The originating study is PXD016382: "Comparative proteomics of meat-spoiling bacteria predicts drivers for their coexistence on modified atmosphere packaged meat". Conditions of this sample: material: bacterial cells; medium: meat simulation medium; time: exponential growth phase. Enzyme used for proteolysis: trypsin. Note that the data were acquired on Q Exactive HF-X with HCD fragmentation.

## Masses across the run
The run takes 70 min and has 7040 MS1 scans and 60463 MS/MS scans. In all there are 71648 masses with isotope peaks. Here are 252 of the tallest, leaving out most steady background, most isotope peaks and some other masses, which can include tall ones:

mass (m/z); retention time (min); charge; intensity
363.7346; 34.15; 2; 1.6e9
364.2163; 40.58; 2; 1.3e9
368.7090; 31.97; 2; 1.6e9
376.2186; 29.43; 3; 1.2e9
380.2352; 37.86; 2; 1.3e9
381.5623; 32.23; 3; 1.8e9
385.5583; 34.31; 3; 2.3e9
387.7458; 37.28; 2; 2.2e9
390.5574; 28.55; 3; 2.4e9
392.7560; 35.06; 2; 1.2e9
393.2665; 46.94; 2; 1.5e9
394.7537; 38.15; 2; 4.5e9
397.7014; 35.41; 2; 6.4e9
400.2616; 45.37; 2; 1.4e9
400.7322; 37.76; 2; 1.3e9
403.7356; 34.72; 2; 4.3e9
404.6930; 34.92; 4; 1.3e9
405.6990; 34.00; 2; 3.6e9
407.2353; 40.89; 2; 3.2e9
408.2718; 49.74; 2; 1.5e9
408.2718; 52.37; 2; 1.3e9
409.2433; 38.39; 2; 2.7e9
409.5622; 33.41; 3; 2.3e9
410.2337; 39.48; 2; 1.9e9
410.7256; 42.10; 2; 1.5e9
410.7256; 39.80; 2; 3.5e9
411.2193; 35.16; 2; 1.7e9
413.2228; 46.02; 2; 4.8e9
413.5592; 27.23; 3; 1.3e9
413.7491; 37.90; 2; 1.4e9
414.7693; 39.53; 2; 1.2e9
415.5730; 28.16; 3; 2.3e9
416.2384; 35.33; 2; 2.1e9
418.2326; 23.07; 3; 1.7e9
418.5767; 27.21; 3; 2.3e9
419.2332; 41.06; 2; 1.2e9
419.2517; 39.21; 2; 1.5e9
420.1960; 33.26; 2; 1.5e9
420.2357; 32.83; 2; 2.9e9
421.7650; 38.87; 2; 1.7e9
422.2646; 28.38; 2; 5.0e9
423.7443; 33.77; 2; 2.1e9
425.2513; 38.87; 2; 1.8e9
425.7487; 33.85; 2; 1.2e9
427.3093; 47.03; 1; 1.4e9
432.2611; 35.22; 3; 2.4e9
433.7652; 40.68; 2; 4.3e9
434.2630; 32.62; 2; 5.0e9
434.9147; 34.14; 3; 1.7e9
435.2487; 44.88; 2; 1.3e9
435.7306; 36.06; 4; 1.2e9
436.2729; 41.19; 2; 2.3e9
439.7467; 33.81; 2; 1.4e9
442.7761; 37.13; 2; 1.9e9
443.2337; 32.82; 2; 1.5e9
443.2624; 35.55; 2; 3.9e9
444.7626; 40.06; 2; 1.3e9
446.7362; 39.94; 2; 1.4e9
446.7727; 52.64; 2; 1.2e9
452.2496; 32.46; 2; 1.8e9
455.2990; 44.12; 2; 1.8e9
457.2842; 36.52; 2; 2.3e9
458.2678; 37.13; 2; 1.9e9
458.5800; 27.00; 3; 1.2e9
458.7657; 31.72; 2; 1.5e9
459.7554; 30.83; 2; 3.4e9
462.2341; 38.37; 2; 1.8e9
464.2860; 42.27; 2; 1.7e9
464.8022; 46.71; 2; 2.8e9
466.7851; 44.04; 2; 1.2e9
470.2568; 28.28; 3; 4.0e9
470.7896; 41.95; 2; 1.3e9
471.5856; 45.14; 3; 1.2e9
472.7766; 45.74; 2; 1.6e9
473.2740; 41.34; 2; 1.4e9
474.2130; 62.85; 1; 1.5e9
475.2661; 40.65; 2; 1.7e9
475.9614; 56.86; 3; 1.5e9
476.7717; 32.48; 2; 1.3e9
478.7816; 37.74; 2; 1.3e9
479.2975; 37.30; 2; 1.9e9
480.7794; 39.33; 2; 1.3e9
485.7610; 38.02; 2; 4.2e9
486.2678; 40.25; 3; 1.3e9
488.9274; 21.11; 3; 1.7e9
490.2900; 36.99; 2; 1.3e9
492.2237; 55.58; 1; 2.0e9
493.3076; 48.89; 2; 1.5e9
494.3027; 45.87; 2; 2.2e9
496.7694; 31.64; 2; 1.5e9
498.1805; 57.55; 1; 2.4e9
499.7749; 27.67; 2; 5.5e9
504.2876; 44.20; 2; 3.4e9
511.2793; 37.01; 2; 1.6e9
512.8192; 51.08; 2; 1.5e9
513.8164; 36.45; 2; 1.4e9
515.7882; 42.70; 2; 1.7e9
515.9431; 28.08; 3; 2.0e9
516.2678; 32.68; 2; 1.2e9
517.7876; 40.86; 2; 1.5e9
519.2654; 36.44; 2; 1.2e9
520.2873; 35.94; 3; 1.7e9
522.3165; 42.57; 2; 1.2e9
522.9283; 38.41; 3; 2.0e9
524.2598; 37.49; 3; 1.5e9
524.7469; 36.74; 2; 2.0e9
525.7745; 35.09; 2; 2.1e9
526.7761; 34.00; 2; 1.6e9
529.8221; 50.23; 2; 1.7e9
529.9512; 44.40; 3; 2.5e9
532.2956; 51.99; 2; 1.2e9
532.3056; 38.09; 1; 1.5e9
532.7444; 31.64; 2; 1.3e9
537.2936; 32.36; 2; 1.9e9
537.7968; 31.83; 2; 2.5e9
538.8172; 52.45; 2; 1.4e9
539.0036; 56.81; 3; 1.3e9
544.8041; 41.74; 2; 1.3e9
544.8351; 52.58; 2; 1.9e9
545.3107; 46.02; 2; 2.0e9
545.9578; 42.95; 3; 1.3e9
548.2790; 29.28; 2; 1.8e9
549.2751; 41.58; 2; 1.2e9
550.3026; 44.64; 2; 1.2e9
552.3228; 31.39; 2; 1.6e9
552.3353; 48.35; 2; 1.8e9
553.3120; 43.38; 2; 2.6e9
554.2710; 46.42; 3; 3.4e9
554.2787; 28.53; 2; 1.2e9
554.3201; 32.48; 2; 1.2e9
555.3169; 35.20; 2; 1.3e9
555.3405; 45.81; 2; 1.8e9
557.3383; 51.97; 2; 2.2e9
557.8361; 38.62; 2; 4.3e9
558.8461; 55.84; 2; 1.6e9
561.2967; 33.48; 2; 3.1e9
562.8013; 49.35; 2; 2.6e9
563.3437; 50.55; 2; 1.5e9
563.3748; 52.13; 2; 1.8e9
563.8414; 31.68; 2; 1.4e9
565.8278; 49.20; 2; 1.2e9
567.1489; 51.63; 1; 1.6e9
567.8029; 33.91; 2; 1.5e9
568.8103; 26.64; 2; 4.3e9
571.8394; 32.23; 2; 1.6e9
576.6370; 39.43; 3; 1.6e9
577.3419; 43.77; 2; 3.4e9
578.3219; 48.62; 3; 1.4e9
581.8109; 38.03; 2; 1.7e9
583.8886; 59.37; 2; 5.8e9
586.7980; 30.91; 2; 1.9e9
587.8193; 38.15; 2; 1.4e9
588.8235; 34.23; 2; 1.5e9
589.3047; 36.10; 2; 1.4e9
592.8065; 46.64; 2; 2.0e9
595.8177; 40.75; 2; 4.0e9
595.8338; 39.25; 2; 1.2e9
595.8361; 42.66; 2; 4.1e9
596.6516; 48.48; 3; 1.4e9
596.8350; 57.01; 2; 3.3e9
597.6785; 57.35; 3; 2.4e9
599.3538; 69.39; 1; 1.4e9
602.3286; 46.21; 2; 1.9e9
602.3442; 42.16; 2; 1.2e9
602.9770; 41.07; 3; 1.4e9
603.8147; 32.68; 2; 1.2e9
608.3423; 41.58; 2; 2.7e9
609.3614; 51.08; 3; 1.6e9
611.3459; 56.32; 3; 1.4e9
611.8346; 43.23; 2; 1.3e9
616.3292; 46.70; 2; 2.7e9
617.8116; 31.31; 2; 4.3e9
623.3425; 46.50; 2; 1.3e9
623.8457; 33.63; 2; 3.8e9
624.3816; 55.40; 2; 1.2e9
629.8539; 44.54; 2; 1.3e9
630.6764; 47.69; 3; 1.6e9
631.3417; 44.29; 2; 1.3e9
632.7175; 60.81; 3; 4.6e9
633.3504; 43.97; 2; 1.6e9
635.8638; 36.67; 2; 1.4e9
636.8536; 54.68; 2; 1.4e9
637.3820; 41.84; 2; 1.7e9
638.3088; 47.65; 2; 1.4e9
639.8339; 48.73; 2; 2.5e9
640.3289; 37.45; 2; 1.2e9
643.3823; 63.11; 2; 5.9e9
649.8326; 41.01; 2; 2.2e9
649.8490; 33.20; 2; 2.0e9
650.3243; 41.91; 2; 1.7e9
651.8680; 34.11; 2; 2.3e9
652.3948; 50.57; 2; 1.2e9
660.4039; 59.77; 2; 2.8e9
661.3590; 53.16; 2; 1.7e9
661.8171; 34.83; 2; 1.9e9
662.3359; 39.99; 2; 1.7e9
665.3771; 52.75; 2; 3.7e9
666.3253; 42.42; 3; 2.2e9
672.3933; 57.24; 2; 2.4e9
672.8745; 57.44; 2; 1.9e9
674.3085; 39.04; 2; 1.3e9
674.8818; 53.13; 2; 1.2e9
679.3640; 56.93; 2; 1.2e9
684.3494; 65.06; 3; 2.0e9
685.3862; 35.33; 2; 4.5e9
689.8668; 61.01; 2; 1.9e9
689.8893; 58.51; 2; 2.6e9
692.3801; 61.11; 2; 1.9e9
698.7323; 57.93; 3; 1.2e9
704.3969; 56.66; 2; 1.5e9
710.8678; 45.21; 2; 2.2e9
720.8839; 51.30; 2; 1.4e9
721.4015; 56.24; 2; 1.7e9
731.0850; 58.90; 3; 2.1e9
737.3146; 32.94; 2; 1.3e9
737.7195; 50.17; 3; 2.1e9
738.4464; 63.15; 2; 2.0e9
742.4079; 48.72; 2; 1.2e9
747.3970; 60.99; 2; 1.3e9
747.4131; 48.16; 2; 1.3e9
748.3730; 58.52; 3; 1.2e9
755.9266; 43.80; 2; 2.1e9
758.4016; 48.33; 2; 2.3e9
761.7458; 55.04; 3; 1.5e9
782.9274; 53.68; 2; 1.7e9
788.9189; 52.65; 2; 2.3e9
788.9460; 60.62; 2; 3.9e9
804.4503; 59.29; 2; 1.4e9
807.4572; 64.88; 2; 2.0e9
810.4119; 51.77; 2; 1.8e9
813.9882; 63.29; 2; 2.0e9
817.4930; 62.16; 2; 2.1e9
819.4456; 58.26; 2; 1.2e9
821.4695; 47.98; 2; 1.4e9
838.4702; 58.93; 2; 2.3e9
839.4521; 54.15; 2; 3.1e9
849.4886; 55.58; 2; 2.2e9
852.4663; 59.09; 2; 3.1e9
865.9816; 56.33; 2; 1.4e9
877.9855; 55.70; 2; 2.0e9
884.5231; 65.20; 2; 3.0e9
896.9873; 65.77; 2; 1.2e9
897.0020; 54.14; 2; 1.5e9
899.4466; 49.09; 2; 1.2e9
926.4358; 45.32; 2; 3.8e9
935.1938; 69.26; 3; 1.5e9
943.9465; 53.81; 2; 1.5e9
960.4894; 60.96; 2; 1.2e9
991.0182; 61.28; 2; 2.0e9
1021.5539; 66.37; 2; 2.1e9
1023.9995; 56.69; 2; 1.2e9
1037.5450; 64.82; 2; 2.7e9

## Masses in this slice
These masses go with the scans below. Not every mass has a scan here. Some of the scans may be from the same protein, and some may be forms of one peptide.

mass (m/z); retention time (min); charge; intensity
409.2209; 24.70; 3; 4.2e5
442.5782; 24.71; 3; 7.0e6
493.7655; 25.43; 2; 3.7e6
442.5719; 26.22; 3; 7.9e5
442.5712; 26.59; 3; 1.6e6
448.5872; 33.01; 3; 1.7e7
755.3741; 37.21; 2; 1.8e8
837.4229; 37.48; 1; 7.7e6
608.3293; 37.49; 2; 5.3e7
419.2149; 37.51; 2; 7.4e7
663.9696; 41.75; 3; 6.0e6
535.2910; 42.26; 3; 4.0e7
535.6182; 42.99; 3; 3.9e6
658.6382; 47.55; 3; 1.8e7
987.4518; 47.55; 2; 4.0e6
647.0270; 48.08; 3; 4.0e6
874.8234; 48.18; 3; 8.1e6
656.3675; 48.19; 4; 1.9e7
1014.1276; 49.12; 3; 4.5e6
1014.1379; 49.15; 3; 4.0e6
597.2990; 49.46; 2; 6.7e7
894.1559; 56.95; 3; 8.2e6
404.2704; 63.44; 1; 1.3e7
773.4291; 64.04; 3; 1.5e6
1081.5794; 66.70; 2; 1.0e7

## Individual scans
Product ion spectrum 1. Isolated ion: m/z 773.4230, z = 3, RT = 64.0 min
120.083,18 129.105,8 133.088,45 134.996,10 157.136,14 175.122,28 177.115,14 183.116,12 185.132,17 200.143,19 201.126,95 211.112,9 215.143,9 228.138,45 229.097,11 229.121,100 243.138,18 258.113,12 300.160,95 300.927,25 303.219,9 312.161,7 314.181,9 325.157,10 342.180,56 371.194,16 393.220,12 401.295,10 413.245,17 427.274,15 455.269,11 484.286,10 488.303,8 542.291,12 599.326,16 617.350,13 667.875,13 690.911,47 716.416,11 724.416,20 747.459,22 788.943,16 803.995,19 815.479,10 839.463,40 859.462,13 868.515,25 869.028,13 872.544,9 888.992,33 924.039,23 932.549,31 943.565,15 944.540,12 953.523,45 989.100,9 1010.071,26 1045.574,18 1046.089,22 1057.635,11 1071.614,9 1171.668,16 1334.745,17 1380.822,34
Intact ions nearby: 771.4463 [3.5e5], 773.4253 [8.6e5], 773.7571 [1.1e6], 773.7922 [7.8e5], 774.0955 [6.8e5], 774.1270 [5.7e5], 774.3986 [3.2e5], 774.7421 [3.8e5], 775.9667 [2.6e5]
Candidate peptides: {"DLALEVTELYNNAQSQLIKR": "fairly confident, 90%"}
Protein: PspA/IM30 family protein (CNY62_08610, A0A1D2LEC2)
Matched peaks:
157.136: int LA-CO
175.122: y1
185.132: int LA
200.143: y3-NH3²⁺
201.126: a2
211.112: b2-H2O
215.143: int LE-CO
229.097: int NN
229.121: b2
243.138: int LE
300.160: b3
303.219: y2
413.245: b4
542.291: b5
667.875: y11²⁺
724.416: y12²⁺
788.943: y13²⁺
839.463: y14²⁺
872.544: y7
888.992: y15²⁺
953.523: y16²⁺
1010.071: y17²⁺
1045.574: y18²⁺
1057.635: y9
1171.668: y10
1334.745: y11

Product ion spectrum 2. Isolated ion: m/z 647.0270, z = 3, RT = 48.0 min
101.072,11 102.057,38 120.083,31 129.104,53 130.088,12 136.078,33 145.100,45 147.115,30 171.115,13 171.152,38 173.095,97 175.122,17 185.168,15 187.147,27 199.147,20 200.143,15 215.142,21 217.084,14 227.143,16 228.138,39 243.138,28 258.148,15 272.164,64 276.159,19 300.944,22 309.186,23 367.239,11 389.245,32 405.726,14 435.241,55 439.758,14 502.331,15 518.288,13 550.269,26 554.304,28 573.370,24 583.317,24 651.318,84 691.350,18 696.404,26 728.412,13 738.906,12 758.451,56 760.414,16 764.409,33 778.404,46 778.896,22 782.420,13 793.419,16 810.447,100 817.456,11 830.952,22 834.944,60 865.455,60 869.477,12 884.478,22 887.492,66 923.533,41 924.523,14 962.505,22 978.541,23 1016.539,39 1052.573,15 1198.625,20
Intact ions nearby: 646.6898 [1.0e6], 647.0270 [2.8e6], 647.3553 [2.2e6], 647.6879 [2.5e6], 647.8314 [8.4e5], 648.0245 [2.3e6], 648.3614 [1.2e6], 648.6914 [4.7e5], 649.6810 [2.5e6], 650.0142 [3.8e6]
Candidate peptides: {"KPVEELNIEEGQALIEK": "confident, 99%"}
Protein: Probable endonuclease 4 (nfo, A0A1D2KD27)
Matched peaks:
101.072: Imm-Q
102.057: Imm-E
129.104: y1-H2O
130.088: y1-NH3
147.115: y1
258.148: y2-H2O
276.159: y2
389.245: y3
405.726: b7²⁺
435.241: y8-H2O²⁺
502.331: y4
573.370: y5
583.317: b5
696.404: b6
758.451: y7
793.419: b7-NH3
810.447: b7
869.477: y8-H2O
887.492: y8
923.533: b8
1016.539: y9
1052.573: b9

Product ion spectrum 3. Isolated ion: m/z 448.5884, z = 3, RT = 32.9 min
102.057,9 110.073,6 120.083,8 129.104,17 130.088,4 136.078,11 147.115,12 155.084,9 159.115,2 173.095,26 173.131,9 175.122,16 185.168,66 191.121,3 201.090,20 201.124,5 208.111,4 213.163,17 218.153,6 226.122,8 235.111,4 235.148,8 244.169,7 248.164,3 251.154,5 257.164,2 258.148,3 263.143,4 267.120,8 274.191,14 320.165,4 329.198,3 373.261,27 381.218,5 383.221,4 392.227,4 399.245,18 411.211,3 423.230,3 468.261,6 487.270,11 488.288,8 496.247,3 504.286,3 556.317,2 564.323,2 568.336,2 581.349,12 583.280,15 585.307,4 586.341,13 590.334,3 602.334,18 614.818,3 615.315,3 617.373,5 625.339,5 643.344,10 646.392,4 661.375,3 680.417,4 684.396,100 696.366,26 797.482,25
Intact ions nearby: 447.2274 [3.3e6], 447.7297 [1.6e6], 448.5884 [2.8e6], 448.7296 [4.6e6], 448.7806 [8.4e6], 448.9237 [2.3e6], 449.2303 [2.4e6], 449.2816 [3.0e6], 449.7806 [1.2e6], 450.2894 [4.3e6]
Candidate peptides: {"KQVEASVNDVVR": "confident, 99%"}
Protein: PspA/IM30 family protein (CNY62_08610, A0A1D2LEC2)
Matched peaks:
102.057: Imm-E
120.083: b2-H2O²⁺
175.122: y1
257.164: b2
274.191: y2
373.261: y3
488.288: y4
556.317: b5
585.307: y5-NH3
602.334: y5
625.339: b6-H2O
643.344: b6

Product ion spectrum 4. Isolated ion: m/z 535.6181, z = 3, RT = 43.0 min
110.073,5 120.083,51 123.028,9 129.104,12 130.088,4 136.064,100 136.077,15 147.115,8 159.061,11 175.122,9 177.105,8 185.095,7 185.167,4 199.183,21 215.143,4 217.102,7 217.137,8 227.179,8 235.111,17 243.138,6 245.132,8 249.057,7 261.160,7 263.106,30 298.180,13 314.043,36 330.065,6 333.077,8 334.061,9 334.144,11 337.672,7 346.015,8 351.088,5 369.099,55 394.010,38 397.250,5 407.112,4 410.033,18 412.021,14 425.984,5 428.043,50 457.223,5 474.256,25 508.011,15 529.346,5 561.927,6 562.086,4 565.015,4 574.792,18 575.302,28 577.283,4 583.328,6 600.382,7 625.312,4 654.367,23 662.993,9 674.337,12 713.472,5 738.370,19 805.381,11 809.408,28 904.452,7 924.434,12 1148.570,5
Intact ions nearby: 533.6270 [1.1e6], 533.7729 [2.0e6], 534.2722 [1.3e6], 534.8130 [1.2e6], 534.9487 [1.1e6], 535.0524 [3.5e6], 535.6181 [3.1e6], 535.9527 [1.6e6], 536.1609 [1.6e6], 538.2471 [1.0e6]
Candidate peptides: {"ILETPFVGEDKN(deam)NK": "leaning, 75%", "ILETPFVGEDKNN(deam)K": "doubtful, 5%", "none of these": "doubtful, 20%"}
Protein: Probable endonuclease 4 (nfo, A0A1D2KD27), if the peptide is right
Matched peaks under the best match:
120.083: Imm-F
129.104: y1-H2O
130.088: y1-NH3
147.115: y1
199.183: a2
227.179: b2
261.160: y2
574.792: y10²⁺
625.312: y11²⁺
805.381: y7
904.452: y8
1148.570: y10

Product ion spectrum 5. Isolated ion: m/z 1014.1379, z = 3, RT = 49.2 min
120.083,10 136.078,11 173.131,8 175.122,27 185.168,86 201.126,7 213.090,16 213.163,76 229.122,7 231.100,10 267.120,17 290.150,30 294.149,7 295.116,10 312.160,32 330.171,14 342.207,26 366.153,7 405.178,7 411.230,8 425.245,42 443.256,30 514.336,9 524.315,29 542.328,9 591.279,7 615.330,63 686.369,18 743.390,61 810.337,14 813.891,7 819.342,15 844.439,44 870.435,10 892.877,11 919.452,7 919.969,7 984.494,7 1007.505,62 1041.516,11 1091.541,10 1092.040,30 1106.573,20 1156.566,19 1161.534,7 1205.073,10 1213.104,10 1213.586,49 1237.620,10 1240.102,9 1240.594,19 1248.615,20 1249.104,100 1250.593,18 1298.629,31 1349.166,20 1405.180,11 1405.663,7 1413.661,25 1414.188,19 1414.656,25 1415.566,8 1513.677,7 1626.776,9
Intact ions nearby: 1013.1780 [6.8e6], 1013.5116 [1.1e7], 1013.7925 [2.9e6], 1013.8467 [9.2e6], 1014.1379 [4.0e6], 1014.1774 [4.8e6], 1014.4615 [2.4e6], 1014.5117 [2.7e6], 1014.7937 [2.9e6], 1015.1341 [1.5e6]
Candidate peptides: {"MYAGAAEDAHSYGETTFMVYTGAPQNTR as its M+1 isotope": "fairly confident, 90%"}
Protein: Probable endonuclease 4 (nfo, A0A1D2KD27)
Matched peaks:
120.083: Imm-F
136.078: Imm-Y
175.122: y1
267.120: a2
295.116: b2
366.153: b3
615.330: y5
686.369: y6
743.390: y7
819.342: b16-H2O²⁺
844.439: y8
892.877: b17-H2O²⁺
1007.505: y9
1106.573: y10
1237.620: y11

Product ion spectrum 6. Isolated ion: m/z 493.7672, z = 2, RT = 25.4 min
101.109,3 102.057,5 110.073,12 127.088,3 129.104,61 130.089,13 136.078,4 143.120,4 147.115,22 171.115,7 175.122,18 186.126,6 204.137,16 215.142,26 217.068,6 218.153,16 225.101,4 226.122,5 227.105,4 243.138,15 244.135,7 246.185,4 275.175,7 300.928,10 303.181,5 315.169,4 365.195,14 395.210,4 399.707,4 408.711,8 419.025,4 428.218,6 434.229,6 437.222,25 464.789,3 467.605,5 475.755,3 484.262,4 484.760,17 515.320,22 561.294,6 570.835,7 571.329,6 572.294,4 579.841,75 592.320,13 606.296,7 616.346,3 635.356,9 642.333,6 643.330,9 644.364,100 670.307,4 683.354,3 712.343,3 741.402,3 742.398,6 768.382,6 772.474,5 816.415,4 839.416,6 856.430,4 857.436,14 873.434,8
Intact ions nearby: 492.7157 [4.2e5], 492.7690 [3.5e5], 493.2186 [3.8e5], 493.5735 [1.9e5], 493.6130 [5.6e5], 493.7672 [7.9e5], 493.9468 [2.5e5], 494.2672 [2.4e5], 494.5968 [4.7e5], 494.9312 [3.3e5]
Candidate peptides: {"IGSHVSMAGK": "confident, 99%"}
Protein: Probable endonuclease 4 (nfo, A0A1D2KD27)
Matched peaks:
101.109: Imm-K
110.073: Imm-H
129.104: y1-H2O
130.089: y1-NH3
143.120: a2
147.115: y1
171.115: b2
186.126: y2-H2O
204.137: y2
275.175: y3
365.195: y7²⁺
395.210: b4
399.707: y8-H2O²⁺
408.711: y8²⁺
428.218: y9-H2O²⁺
437.222: y9²⁺
484.760: p-H2O²⁺
592.320: y6
816.415: y8
873.434: y9

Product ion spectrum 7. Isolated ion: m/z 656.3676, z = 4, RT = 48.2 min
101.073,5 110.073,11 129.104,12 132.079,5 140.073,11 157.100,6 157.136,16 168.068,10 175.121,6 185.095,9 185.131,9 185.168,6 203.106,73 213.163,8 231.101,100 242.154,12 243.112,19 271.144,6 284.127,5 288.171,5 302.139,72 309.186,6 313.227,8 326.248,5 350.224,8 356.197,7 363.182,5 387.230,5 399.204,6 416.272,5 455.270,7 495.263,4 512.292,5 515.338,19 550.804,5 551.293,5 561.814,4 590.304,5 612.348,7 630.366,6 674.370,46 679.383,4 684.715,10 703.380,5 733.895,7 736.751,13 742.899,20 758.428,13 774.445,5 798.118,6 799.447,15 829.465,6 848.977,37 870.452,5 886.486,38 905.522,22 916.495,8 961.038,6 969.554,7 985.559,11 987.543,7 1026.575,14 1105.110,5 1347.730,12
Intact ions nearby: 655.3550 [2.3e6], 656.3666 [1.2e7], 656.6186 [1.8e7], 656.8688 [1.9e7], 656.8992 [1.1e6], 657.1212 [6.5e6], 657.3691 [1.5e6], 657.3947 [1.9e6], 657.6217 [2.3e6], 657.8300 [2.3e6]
Candidate peptides: {"TEALGVNQIVLHPGAHVGAGADVGIAR": "confident, 99%"}
Protein: Probable endonuclease 4 (nfo, A0A1D2KD27)
Matched peaks:
101.073: Imm-Q
110.073: Imm-H
129.104: int GV-CO
157.100: int GV
157.136: int AL-CO
175.121: y1
185.131: int AL
185.168: int IV-CO
203.106: a2
213.163: int IV
231.101: b2
242.154: int QI
243.112: int NQ
271.144: int GVN
284.127: b3-H2O
302.139: b3
326.248: int IVL
350.224: int VLH
356.197: int NQI
363.182: int HPGA
399.204: int GVNQ
416.272: y4
455.270: int VNQI
515.338: y5
561.814: y12²⁺
630.366: y6
674.370: y15²⁺
684.715: y21³⁺
703.380: b22³⁺
733.895: y16-H2O²⁺
736.751: y23³⁺
742.899: y16²⁺
758.428: y8
774.445: y24³⁺
798.118: y25³⁺
799.447: y17²⁺
829.465: y9
848.977: y18²⁺
886.486: y10
905.522: y19²⁺
961.038: y20-NH3²⁺
969.554: y20²⁺
985.559: y11
1026.575: y21²⁺
1347.730: y15

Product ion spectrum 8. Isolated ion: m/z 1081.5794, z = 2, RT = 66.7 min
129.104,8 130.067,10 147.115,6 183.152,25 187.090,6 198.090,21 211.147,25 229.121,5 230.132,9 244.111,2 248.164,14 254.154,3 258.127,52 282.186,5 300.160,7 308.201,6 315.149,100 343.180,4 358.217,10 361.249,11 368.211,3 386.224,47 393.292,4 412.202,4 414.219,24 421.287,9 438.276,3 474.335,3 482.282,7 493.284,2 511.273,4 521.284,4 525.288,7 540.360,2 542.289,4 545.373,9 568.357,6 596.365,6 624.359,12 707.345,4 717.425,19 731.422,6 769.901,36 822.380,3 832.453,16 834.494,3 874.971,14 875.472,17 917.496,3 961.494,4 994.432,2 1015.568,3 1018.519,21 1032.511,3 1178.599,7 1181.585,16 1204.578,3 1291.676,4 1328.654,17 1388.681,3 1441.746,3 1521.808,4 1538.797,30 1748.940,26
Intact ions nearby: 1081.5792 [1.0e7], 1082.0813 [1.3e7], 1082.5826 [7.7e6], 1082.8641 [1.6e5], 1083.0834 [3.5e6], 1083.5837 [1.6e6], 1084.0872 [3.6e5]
Candidate peptides: {"AWGVPLPIFYGENGDAIITK as its M+1 isotope": "fairly confident, 90%"}
Protein: Isoleucine--tRNA ligase (ileS, A0A1D2JR27)
Matched peaks:
129.104: y1-H2O
147.115: y1
230.132: a2
248.164: y2
254.154: int GVP
258.127: b2
300.160: int DAI
308.201: int PLP
315.149: b3
343.180: int WGV
358.217: int PIF
361.249: y3
386.224: a4
414.219: b4
421.287: int PLPI
474.335: y4
511.273: b5
521.284: int PIFY
545.373: y5
568.357: int PLPIF
596.365: a6
624.359: b6
707.345: int PIFYGE
717.425: y7
731.422: int PLPIFY
834.494: b8

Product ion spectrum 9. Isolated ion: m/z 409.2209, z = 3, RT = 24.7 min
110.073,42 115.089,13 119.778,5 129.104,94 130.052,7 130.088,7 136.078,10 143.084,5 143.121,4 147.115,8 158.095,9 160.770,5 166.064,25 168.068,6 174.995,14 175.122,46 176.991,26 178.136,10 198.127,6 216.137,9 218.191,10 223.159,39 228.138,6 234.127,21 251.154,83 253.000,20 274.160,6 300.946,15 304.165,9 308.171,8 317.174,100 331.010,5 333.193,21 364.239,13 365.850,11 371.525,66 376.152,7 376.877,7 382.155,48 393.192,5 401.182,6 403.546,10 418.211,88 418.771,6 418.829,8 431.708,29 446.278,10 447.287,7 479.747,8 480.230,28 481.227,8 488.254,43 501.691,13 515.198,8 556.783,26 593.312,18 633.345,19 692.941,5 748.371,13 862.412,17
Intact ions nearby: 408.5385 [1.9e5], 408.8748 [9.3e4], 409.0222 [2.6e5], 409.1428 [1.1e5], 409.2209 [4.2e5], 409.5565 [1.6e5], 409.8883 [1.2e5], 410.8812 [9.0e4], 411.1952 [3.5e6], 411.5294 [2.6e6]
Candidate peptides: {"LHINDSKNER": "confident, 99%"}
Protein: Probable endonuclease 4 (nfo, A0A1D2KD27)
Matched peaks:
110.073: Imm-H
158.095: y1-NH3
175.122: y1
198.127: int SK-H2O
216.137: int SK
223.159: a2
228.138: int IN
251.154: b2
304.165: y2
308.171: y5-H2O²⁺
317.174: y5²⁺
364.239: b3
371.525: y9³⁺
401.182: y3-NH3
403.546: p-NH3³⁺
418.211: y3
431.708: y7²⁺
480.230: int HIND
488.254: y8²⁺
556.783: y9²⁺
593.312: b5
633.345: y5
748.371: y6
862.412: y7

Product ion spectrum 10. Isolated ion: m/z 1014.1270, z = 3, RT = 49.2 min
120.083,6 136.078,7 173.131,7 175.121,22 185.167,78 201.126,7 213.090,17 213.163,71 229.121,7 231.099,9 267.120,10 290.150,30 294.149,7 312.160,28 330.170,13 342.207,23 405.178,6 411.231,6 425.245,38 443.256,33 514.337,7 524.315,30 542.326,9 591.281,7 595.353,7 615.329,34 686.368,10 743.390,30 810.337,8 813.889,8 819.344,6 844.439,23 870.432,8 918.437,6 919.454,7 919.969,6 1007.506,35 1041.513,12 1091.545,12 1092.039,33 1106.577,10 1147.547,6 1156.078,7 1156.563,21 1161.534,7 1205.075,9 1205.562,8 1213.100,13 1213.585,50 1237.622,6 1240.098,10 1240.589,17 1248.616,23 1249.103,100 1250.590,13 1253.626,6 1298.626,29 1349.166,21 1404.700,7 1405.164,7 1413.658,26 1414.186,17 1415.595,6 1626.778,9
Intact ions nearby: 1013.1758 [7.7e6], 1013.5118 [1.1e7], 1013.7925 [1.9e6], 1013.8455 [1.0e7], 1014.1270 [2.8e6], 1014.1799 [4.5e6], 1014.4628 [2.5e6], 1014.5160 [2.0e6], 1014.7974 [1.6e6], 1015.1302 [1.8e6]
Candidate peptides: {"MYAGAAEDAHSYGETTFMVYTGAPQNTR as its M+1 isotope": "fairly confident, 90%"}
Protein: Probable endonuclease 4 (nfo, A0A1D2KD27)
Matched peaks:
120.083: Imm-F
136.078: Imm-Y
175.121: y1
267.120: a2
615.329: y5
686.368: y6
743.390: y7
819.344: b16-H2O²⁺
844.439: y8
1007.506: y9
1106.577: y10
1237.622: y11

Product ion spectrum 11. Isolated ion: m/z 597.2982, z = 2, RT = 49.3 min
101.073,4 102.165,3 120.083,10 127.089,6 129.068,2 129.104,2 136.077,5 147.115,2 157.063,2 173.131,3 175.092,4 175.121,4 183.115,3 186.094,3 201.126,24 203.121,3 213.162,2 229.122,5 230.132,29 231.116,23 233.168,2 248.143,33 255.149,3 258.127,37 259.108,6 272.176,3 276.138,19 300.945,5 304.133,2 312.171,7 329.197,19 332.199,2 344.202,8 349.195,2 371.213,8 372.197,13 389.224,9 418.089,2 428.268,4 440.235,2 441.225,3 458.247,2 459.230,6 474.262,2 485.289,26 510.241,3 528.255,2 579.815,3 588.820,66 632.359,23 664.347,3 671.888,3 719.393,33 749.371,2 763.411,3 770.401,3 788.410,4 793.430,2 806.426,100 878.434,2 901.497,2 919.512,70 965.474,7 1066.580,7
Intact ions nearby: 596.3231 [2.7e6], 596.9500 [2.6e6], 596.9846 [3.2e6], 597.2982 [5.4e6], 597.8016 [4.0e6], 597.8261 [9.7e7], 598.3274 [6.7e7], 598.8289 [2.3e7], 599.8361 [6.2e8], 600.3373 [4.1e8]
Candidate peptides: {"DLSDVDSIMAK": "fairly confident, 90%"}
Protein: PspA/IM30 family protein (CNY62_08610, A0A1D2LEC2)
Matched peaks:
129.104: y1-H2O
147.115: y1
201.126: a2
229.122: b2
349.195: y3
664.347: y6
763.411: y7
878.434: y8
965.474: y9
Probable co-eluting peptide: QFISSFGVGPR [z=2] - y1 175.121, y2 272.176, b2 276.138, y3 329.197, b3 389.224, y4 428.268, y5 485.289, y6 632.359, y7 719.393, y8 806.426, y9 919.512, y10 1066.580

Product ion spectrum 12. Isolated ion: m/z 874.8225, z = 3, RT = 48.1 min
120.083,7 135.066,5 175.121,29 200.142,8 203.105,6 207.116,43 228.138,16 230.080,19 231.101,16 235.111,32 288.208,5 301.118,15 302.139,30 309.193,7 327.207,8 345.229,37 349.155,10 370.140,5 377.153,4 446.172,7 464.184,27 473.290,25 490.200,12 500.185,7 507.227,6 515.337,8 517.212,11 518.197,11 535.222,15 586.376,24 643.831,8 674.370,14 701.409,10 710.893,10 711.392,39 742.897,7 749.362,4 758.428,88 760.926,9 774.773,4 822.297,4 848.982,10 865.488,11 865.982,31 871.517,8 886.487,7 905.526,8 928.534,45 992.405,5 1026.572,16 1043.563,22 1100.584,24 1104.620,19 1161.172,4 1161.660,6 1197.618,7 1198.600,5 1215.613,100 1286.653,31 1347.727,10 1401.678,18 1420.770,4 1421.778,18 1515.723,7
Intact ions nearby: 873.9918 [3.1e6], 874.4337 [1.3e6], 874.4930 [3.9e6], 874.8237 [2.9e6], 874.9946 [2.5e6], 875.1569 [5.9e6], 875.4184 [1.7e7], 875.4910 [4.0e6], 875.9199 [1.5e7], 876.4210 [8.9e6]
The same neutral mass as scan 7, at another charge and at about the same time. The peaks in common include that scan's y8, y10, y15, y15²⁺, y16²⁺, y18²⁺, y19²⁺ and y21²⁺.
Candidate peptides: {"TEALGVNQIVLHPGAHVGAGADVGIAR": "fairly confident, 90%"}
Protein: Probable endonuclease 4 (nfo, A0A1D2KD27)
Matched peaks:
175.121: y1
203.105: a2
228.138: int VGA
231.101: b2
302.139: b3
515.337: y5
674.370: y15²⁺
701.409: y7
742.897: y16²⁺
758.428: y8
848.982: y18²⁺
886.487: y10
905.526: y19²⁺
1026.572: y21²⁺
1104.620: y23²⁺
1161.172: y24²⁺
1347.727: y15

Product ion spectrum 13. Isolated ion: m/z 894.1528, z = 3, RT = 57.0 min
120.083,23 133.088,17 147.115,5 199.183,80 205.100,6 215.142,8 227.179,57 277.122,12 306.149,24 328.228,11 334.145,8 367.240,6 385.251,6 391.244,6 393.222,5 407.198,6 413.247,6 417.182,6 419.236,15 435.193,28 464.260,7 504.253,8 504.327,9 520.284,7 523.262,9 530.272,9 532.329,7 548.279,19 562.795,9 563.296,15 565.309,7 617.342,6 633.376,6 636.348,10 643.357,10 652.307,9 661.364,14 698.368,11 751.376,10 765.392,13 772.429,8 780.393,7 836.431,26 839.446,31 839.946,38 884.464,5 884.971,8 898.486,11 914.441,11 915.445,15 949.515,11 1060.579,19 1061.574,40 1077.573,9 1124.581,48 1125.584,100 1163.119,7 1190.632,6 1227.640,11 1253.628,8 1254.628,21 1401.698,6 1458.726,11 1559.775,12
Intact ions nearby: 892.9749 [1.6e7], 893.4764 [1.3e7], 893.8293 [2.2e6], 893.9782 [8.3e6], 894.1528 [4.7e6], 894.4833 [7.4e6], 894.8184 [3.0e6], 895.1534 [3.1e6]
Candidate peptides: {"IIEGLNQVLHADQTAQIALETM(ox)AGK": "fairly confident, 90%"}
Protein: Probable endonuclease 4 (nfo, A0A1D2KD27)
Matched peaks:
147.115: y1
199.183: a2
227.179: b2
328.228: a3
413.247: b4
523.262: y5
643.357: b12-H2O²⁺
652.307: y6
765.392: y7
772.429: y8-CH4SO
836.431: y8
949.515: y9
1077.573: y10
1163.119: y22²⁺
1227.640: y23²⁺
Probable co-eluting peptide: ILTGFEPIYDATAM(ox)VK [z=2] - b4 385.251, y3 393.222, y4 464.260, y5 565.309, y6 636.348, b6 661.364, y7 751.376, y8 914.441, y10 1124.581, y11 1253.628

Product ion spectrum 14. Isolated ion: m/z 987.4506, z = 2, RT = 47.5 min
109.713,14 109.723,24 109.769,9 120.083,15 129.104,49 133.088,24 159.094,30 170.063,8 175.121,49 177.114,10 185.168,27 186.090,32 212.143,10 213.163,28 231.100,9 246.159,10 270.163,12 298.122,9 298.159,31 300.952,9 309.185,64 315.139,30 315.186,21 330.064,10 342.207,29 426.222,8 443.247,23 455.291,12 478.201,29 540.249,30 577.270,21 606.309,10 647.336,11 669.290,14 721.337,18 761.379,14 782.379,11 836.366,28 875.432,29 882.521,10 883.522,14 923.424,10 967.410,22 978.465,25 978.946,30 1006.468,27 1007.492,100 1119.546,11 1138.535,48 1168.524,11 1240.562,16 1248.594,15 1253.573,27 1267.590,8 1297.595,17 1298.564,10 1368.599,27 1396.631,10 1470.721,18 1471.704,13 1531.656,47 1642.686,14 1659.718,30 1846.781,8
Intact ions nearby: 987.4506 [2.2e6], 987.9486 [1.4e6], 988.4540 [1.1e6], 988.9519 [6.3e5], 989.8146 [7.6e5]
Candidate peptides: {"KWQYDDMPQLESYDR": "confident, 99%"}
Protein: PspA/IM30 family protein (CNY62_08610, A0A1D2LEC2)
Matched peaks:
159.094: Imm-W
175.121: y1
298.159: b2-NH3
315.186: b2
426.222: b3-NH3
443.247: b3
540.249: y4
606.309: b4
669.290: y5
721.337: b5
782.379: y6
836.366: b6
967.410: b7
978.946: p-NH3²⁺
1007.492: y8
1138.535: y9
1253.573: y10
1368.599: y11
1531.656: y12
1642.686: y13-NH3
1659.718: y13

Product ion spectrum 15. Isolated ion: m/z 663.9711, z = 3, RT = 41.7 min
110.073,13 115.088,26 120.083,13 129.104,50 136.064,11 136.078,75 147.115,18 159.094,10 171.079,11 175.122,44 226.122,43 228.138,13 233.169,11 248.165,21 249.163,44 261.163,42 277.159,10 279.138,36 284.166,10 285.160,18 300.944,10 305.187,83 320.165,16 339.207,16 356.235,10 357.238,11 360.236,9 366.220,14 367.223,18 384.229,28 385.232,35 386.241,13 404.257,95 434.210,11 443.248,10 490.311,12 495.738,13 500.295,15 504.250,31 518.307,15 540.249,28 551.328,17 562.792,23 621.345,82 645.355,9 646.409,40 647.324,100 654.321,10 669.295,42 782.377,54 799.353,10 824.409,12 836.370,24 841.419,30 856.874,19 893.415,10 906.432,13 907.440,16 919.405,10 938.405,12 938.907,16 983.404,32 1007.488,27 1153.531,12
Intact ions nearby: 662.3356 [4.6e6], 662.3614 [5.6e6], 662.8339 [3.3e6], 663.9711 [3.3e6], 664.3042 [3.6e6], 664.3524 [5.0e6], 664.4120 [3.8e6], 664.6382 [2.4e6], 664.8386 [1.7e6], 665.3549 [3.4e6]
Against scan 14, the neutral mass is about 16.00 Da heavier. The peaks in common include scan 14's b3, b6, y1, y4, y5, y6 and y8. Shifted by that mass: that scan's b7 to 983.404.
Candidate peptides: {"KWQYDDM(ox)PQLESYDR": "confident, 99%"}
Protein: PspA/IM30 family protein (CNY62_08610, A0A1D2LEC2)
Matched peaks:
136.078: Imm-Y
159.094: Imm-W
175.122: y1
339.207: int PQL
443.248: b3
495.738: y8-NH3²⁺
504.250: y8²⁺
540.249: y4
669.295: y5
782.377: y6
836.370: b6
893.415: y7-NH3
919.405: b7-CH4SO
983.404: b7
1007.488: y8

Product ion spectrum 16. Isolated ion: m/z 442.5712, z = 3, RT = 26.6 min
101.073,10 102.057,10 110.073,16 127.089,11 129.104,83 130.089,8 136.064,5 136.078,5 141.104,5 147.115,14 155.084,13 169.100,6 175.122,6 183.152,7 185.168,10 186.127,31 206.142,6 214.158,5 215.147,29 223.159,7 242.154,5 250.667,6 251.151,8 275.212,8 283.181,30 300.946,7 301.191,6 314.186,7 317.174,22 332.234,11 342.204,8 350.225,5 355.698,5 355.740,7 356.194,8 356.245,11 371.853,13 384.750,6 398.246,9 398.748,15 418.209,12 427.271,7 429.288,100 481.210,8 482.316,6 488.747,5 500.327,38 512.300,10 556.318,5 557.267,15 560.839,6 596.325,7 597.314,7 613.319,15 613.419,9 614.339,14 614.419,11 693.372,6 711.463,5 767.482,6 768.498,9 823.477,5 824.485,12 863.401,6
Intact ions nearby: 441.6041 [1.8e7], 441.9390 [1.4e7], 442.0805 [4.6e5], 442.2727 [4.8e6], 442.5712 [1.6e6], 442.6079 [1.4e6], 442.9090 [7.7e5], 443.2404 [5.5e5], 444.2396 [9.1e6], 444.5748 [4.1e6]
Against scan 9, the neutral mass is about 100.05 Da heavier. The peaks in common include that scan's y1, y3 and y5²⁺. Shifted by that mass: scan 9's b5 to 693.372 (b6 here).
Candidate peptides: {"VLHIN(deam)DSKNER": "leaning, 80%", "none of these": "doubtful, 20%"}
Protein: Probable endonuclease 4 (nfo, A0A1D2KD27), if the peptide is right
Matched peaks:
102.057: Imm-E
110.073: Imm-H
175.122: y1
185.168: a2
317.174: y5²⁺
350.225: b3
371.853: y9³⁺
418.209: y3
488.747: y8²⁺
557.267: y9²⁺
693.372: b6
863.401: y7

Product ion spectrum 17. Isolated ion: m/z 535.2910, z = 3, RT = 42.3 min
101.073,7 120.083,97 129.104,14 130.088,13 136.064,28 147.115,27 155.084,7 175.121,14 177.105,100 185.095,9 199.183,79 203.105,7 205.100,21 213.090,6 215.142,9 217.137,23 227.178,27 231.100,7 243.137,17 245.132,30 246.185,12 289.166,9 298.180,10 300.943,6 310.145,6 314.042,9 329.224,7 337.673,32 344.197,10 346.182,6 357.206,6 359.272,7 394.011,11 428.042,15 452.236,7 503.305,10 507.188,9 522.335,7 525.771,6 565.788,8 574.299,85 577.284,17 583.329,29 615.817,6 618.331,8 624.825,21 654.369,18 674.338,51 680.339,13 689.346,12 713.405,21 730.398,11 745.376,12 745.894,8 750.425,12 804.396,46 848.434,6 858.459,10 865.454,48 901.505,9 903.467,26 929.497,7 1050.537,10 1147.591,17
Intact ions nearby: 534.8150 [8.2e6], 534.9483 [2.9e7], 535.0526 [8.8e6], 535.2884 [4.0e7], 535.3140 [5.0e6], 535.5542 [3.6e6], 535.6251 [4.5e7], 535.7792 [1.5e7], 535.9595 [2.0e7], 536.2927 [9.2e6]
Candidate peptides: {"ILETPFVGEDKNNK": "confident, 99%"}
Protein: Probable endonuclease 4 (nfo, A0A1D2KD27)
Matched peaks:
120.083: Imm-F
129.104: y1-H2O
130.088: y1-NH3
147.115: y1
199.183: a2
203.105: int ET-CO
213.090: int ET-H2O
215.142: int LE-CO
217.137: int PF-CO
227.178: b2
231.100: int ET
243.137: int LE
245.132: int PF
346.182: int TPF
452.236: y8²⁺
503.305: y4
525.771: y9²⁺
565.788: y10-NH3²⁺
574.299: y10²⁺
615.817: y11-H2O²⁺
618.331: y5
624.825: y11²⁺
680.339: y12-H2O²⁺
689.346: y12²⁺
745.894: y13²⁺
804.396: y7
903.467: y8
1050.537: y9
1147.591: y10
Probable co-eluting peptide: TRPVEFQAPGVMDR [z=3] - y1 175.121, y5 577.284, b5 583.329, y6 674.338, b6 730.398, y7 745.376, b7 858.459, b8 929.497

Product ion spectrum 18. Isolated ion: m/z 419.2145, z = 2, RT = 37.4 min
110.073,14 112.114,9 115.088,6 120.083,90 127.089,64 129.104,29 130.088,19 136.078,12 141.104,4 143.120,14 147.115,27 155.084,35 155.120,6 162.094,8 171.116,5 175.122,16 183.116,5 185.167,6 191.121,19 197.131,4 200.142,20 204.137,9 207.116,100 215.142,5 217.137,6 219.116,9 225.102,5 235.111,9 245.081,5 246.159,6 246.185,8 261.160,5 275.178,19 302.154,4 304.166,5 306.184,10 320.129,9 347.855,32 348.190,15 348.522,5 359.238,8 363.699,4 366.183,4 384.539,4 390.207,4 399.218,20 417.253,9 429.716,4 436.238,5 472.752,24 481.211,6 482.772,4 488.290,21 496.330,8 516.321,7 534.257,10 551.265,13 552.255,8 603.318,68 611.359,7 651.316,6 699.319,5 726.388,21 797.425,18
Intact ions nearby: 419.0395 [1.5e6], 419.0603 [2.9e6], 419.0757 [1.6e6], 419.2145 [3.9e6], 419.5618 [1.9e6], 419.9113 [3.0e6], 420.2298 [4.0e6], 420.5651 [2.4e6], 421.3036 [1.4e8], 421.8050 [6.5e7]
Candidate peptides: {"SFDELAR": "confident, 98%"}
Protein: Probable endonuclease 4 (nfo, A0A1D2KD27)
Matched peaks:
120.083: Imm-F
175.122: y1
207.116: a2
235.111: b2
246.159: y2
488.290: y4
603.318: y5

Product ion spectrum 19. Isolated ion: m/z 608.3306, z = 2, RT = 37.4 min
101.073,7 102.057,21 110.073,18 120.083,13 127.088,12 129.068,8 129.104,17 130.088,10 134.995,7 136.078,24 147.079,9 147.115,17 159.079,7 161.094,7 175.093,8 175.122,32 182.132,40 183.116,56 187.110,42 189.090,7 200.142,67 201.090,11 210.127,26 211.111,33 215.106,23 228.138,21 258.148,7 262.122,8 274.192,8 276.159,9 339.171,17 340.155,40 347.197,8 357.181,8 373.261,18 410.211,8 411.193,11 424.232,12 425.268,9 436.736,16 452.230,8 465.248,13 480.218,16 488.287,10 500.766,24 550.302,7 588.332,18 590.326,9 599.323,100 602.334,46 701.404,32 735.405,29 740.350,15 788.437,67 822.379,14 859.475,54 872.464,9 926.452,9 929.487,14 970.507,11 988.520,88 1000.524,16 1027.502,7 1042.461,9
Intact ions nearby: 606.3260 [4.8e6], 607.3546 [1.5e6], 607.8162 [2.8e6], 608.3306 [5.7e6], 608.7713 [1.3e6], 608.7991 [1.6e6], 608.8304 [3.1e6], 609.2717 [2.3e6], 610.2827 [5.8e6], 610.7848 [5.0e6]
Relative to scan 3, this peptide measures about 128.10 Da lighter. Shared peaks include that scan's y1, y2, y3, y4 and y5.
Candidate peptides: {"QVEASVNDVVR": "confident, 99%"}
Protein: PspA/IM30 family protein (CNY62_08610, A0A1D2LEC2)
Matched peaks:
101.073: a1
102.057: Imm-E
159.079: int AS
175.122: y1
187.110: int SV
200.142: a2
201.090: int EA
210.127: b2-H2O
211.111: b2-NH3
228.138: b2
258.148: int ASV
274.192: y2
339.171: b3-H2O
340.155: b3-NH3
357.181: b3
373.261: y3
410.211: b4-H2O
411.193: b4-NH3
488.287: y4
599.323: p-H2O²⁺
602.334: y5
701.404: y6
788.437: y7
859.475: y8
970.507: y9-H2O
988.520: y9
Probable co-eluting peptide: DVAGHFYHLR [z=2] - b2 215.106, y3 425.268, y4 588.332, y5 735.405, y6 872.464, y7 929.487, y8 1000.524

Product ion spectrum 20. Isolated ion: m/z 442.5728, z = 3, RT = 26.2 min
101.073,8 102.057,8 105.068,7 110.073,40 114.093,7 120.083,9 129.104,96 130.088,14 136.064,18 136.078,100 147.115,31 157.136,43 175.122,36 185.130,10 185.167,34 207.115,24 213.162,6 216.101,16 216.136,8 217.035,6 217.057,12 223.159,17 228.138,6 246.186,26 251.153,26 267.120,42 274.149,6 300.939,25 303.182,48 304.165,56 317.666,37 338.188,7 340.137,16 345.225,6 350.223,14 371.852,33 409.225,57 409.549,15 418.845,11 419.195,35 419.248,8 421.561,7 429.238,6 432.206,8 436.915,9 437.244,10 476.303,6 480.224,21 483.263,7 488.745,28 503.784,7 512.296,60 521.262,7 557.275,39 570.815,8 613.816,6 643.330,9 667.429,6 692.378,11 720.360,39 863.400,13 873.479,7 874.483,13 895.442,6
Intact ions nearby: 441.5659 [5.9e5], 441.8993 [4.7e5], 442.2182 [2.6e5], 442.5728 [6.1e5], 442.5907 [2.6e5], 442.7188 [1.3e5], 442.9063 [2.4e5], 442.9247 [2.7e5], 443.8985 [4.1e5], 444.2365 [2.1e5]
Candidate peptides: {"VLHINDSKN(deam)ER": "confident, 99%"}
Protein: Probable endonuclease 4 (nfo, A0A1D2KD27)
Matched peaks:
102.057: Imm-E
110.073: Imm-H
175.122: y1
185.167: a2
213.162: b2
274.149: y4²⁺
304.165: y2
317.666: y5²⁺
350.223: b3
371.852: y9³⁺
409.549: y10³⁺
419.195: y3
432.206: y7²⁺
480.224: y8-NH3²⁺
488.745: y8²⁺
557.275: y9²⁺
613.816: y10²⁺
692.378: b6
863.400: y7

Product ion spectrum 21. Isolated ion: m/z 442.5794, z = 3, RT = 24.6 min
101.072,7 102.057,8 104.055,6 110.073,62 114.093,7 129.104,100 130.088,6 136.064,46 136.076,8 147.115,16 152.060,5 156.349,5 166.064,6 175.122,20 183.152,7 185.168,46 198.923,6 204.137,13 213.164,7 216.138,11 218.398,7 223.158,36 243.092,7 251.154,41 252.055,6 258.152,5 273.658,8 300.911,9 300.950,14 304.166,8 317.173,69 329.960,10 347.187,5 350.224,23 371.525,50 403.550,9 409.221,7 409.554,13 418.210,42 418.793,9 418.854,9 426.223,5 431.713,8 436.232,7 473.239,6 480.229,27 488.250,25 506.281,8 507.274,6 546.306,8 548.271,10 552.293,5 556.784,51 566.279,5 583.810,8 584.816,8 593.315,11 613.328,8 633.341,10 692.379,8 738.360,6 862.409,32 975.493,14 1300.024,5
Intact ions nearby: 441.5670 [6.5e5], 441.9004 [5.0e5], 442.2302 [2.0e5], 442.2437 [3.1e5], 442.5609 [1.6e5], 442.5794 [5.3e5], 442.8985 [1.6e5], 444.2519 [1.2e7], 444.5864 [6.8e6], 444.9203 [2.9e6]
Candidate peptides: {"VLHINDSKNER as its M+1 isotope": "confident, 99%"}
Protein: Probable endonuclease 4 (nfo, A0A1D2KD27)
Matched peaks:
102.057: Imm-E
110.073: Imm-H
175.122: y1
185.168: a2
213.164: b2
216.138: int SK
223.158: int LH-CO
251.154: int LH
273.658: y4²⁺
304.166: y2
317.173: y5²⁺
350.224: b3
371.525: y9³⁺
409.221: y10³⁺
409.554: y10³⁺ isotope
418.210: y3
431.713: y7²⁺
480.229: int HIND
488.250: y8²⁺
546.306: y4
548.271: y9-NH3²⁺
556.784: y9²⁺
613.328: y10²⁺
633.341: y5
692.379: b6
862.409: y7
975.493: y8

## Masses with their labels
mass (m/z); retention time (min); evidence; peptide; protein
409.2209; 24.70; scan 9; LHINDSKNER; nfo
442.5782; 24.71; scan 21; VLHINDSKNER as its M+1 isotope; nfo
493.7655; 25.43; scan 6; IGSHVSMAGK; nfo
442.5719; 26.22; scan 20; VLHINDSKN(deam)ER; nfo
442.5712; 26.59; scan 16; VLHIN(deam)DSKNER (uncertain); nfo, if the peptide is right
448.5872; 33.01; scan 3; KQVEASVNDVVR; PspA/IM30 family protein (A0A1D2LEC2)
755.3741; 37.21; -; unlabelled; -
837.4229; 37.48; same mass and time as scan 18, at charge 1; SFDELAR; nfo
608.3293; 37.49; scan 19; QVEASVNDVVR; PspA/IM30 family protein (A0A1D2LEC2)
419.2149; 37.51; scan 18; SFDELAR; nfo
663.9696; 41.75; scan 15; KWQYDDM(ox)PQLESYDR; PspA/IM30 family protein (A0A1D2LEC2)
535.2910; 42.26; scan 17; ILETPFVGEDKNNK; nfo
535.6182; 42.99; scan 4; ILETPFVGEDKN(deam)NK (uncertain); nfo, if the peptide is right
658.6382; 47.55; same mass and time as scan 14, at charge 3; KWQYDDMPQLESYDR; PspA/IM30 family protein (A0A1D2LEC2)
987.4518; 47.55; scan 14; KWQYDDMPQLESYDR; PspA/IM30 family protein (A0A1D2LEC2)
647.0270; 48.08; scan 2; KPVEELNIEEGQALIEK; nfo
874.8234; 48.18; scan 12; TEALGVNQIVLHPGAHVGAGADVGIAR; nfo
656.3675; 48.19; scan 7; TEALGVNQIVLHPGAHVGAGADVGIAR; nfo
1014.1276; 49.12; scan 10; MYAGAAEDAHSYGETTFMVYTGAPQNTR as its M+1 isotope; nfo
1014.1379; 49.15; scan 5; MYAGAAEDAHSYGETTFMVYTGAPQNTR as its M+1 isotope; nfo
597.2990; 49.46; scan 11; DLSDVDSIMAK; PspA/IM30 family protein (A0A1D2LEC2)
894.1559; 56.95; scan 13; IIEGLNQVLHADQTAQIALETM(ox)AGK; nfo
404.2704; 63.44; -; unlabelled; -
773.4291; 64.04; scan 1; DLALEVTELYNNAQSQLIKR; PspA/IM30 family protein (A0A1D2LEC2)
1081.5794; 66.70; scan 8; AWGVPLPIFYGENGDAIITK as its M+1 isotope; ileS

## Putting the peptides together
- Scans 1, 3, 11, 14, 15 and 19: 5 peptides of PspA/IM30 family protein (CNY62_08610, A0A1D2LEC2). These scans cover residues 17-28, 36-50, 58-68 and 71-90 of its 241 residues.
- Scans 2, 5, 6, 7, 9, 10, 12, 13, 17, 18, 20 and 21: 9 peptides of Probable endonuclease 4 (nfo, A0A1D2KD27). These scans cover residues 4-13, 15-42, 44-60, 99-150, 157-163, 212-222 and 257-270 of its 297 residues. Scans 4 and 16 may belong here too.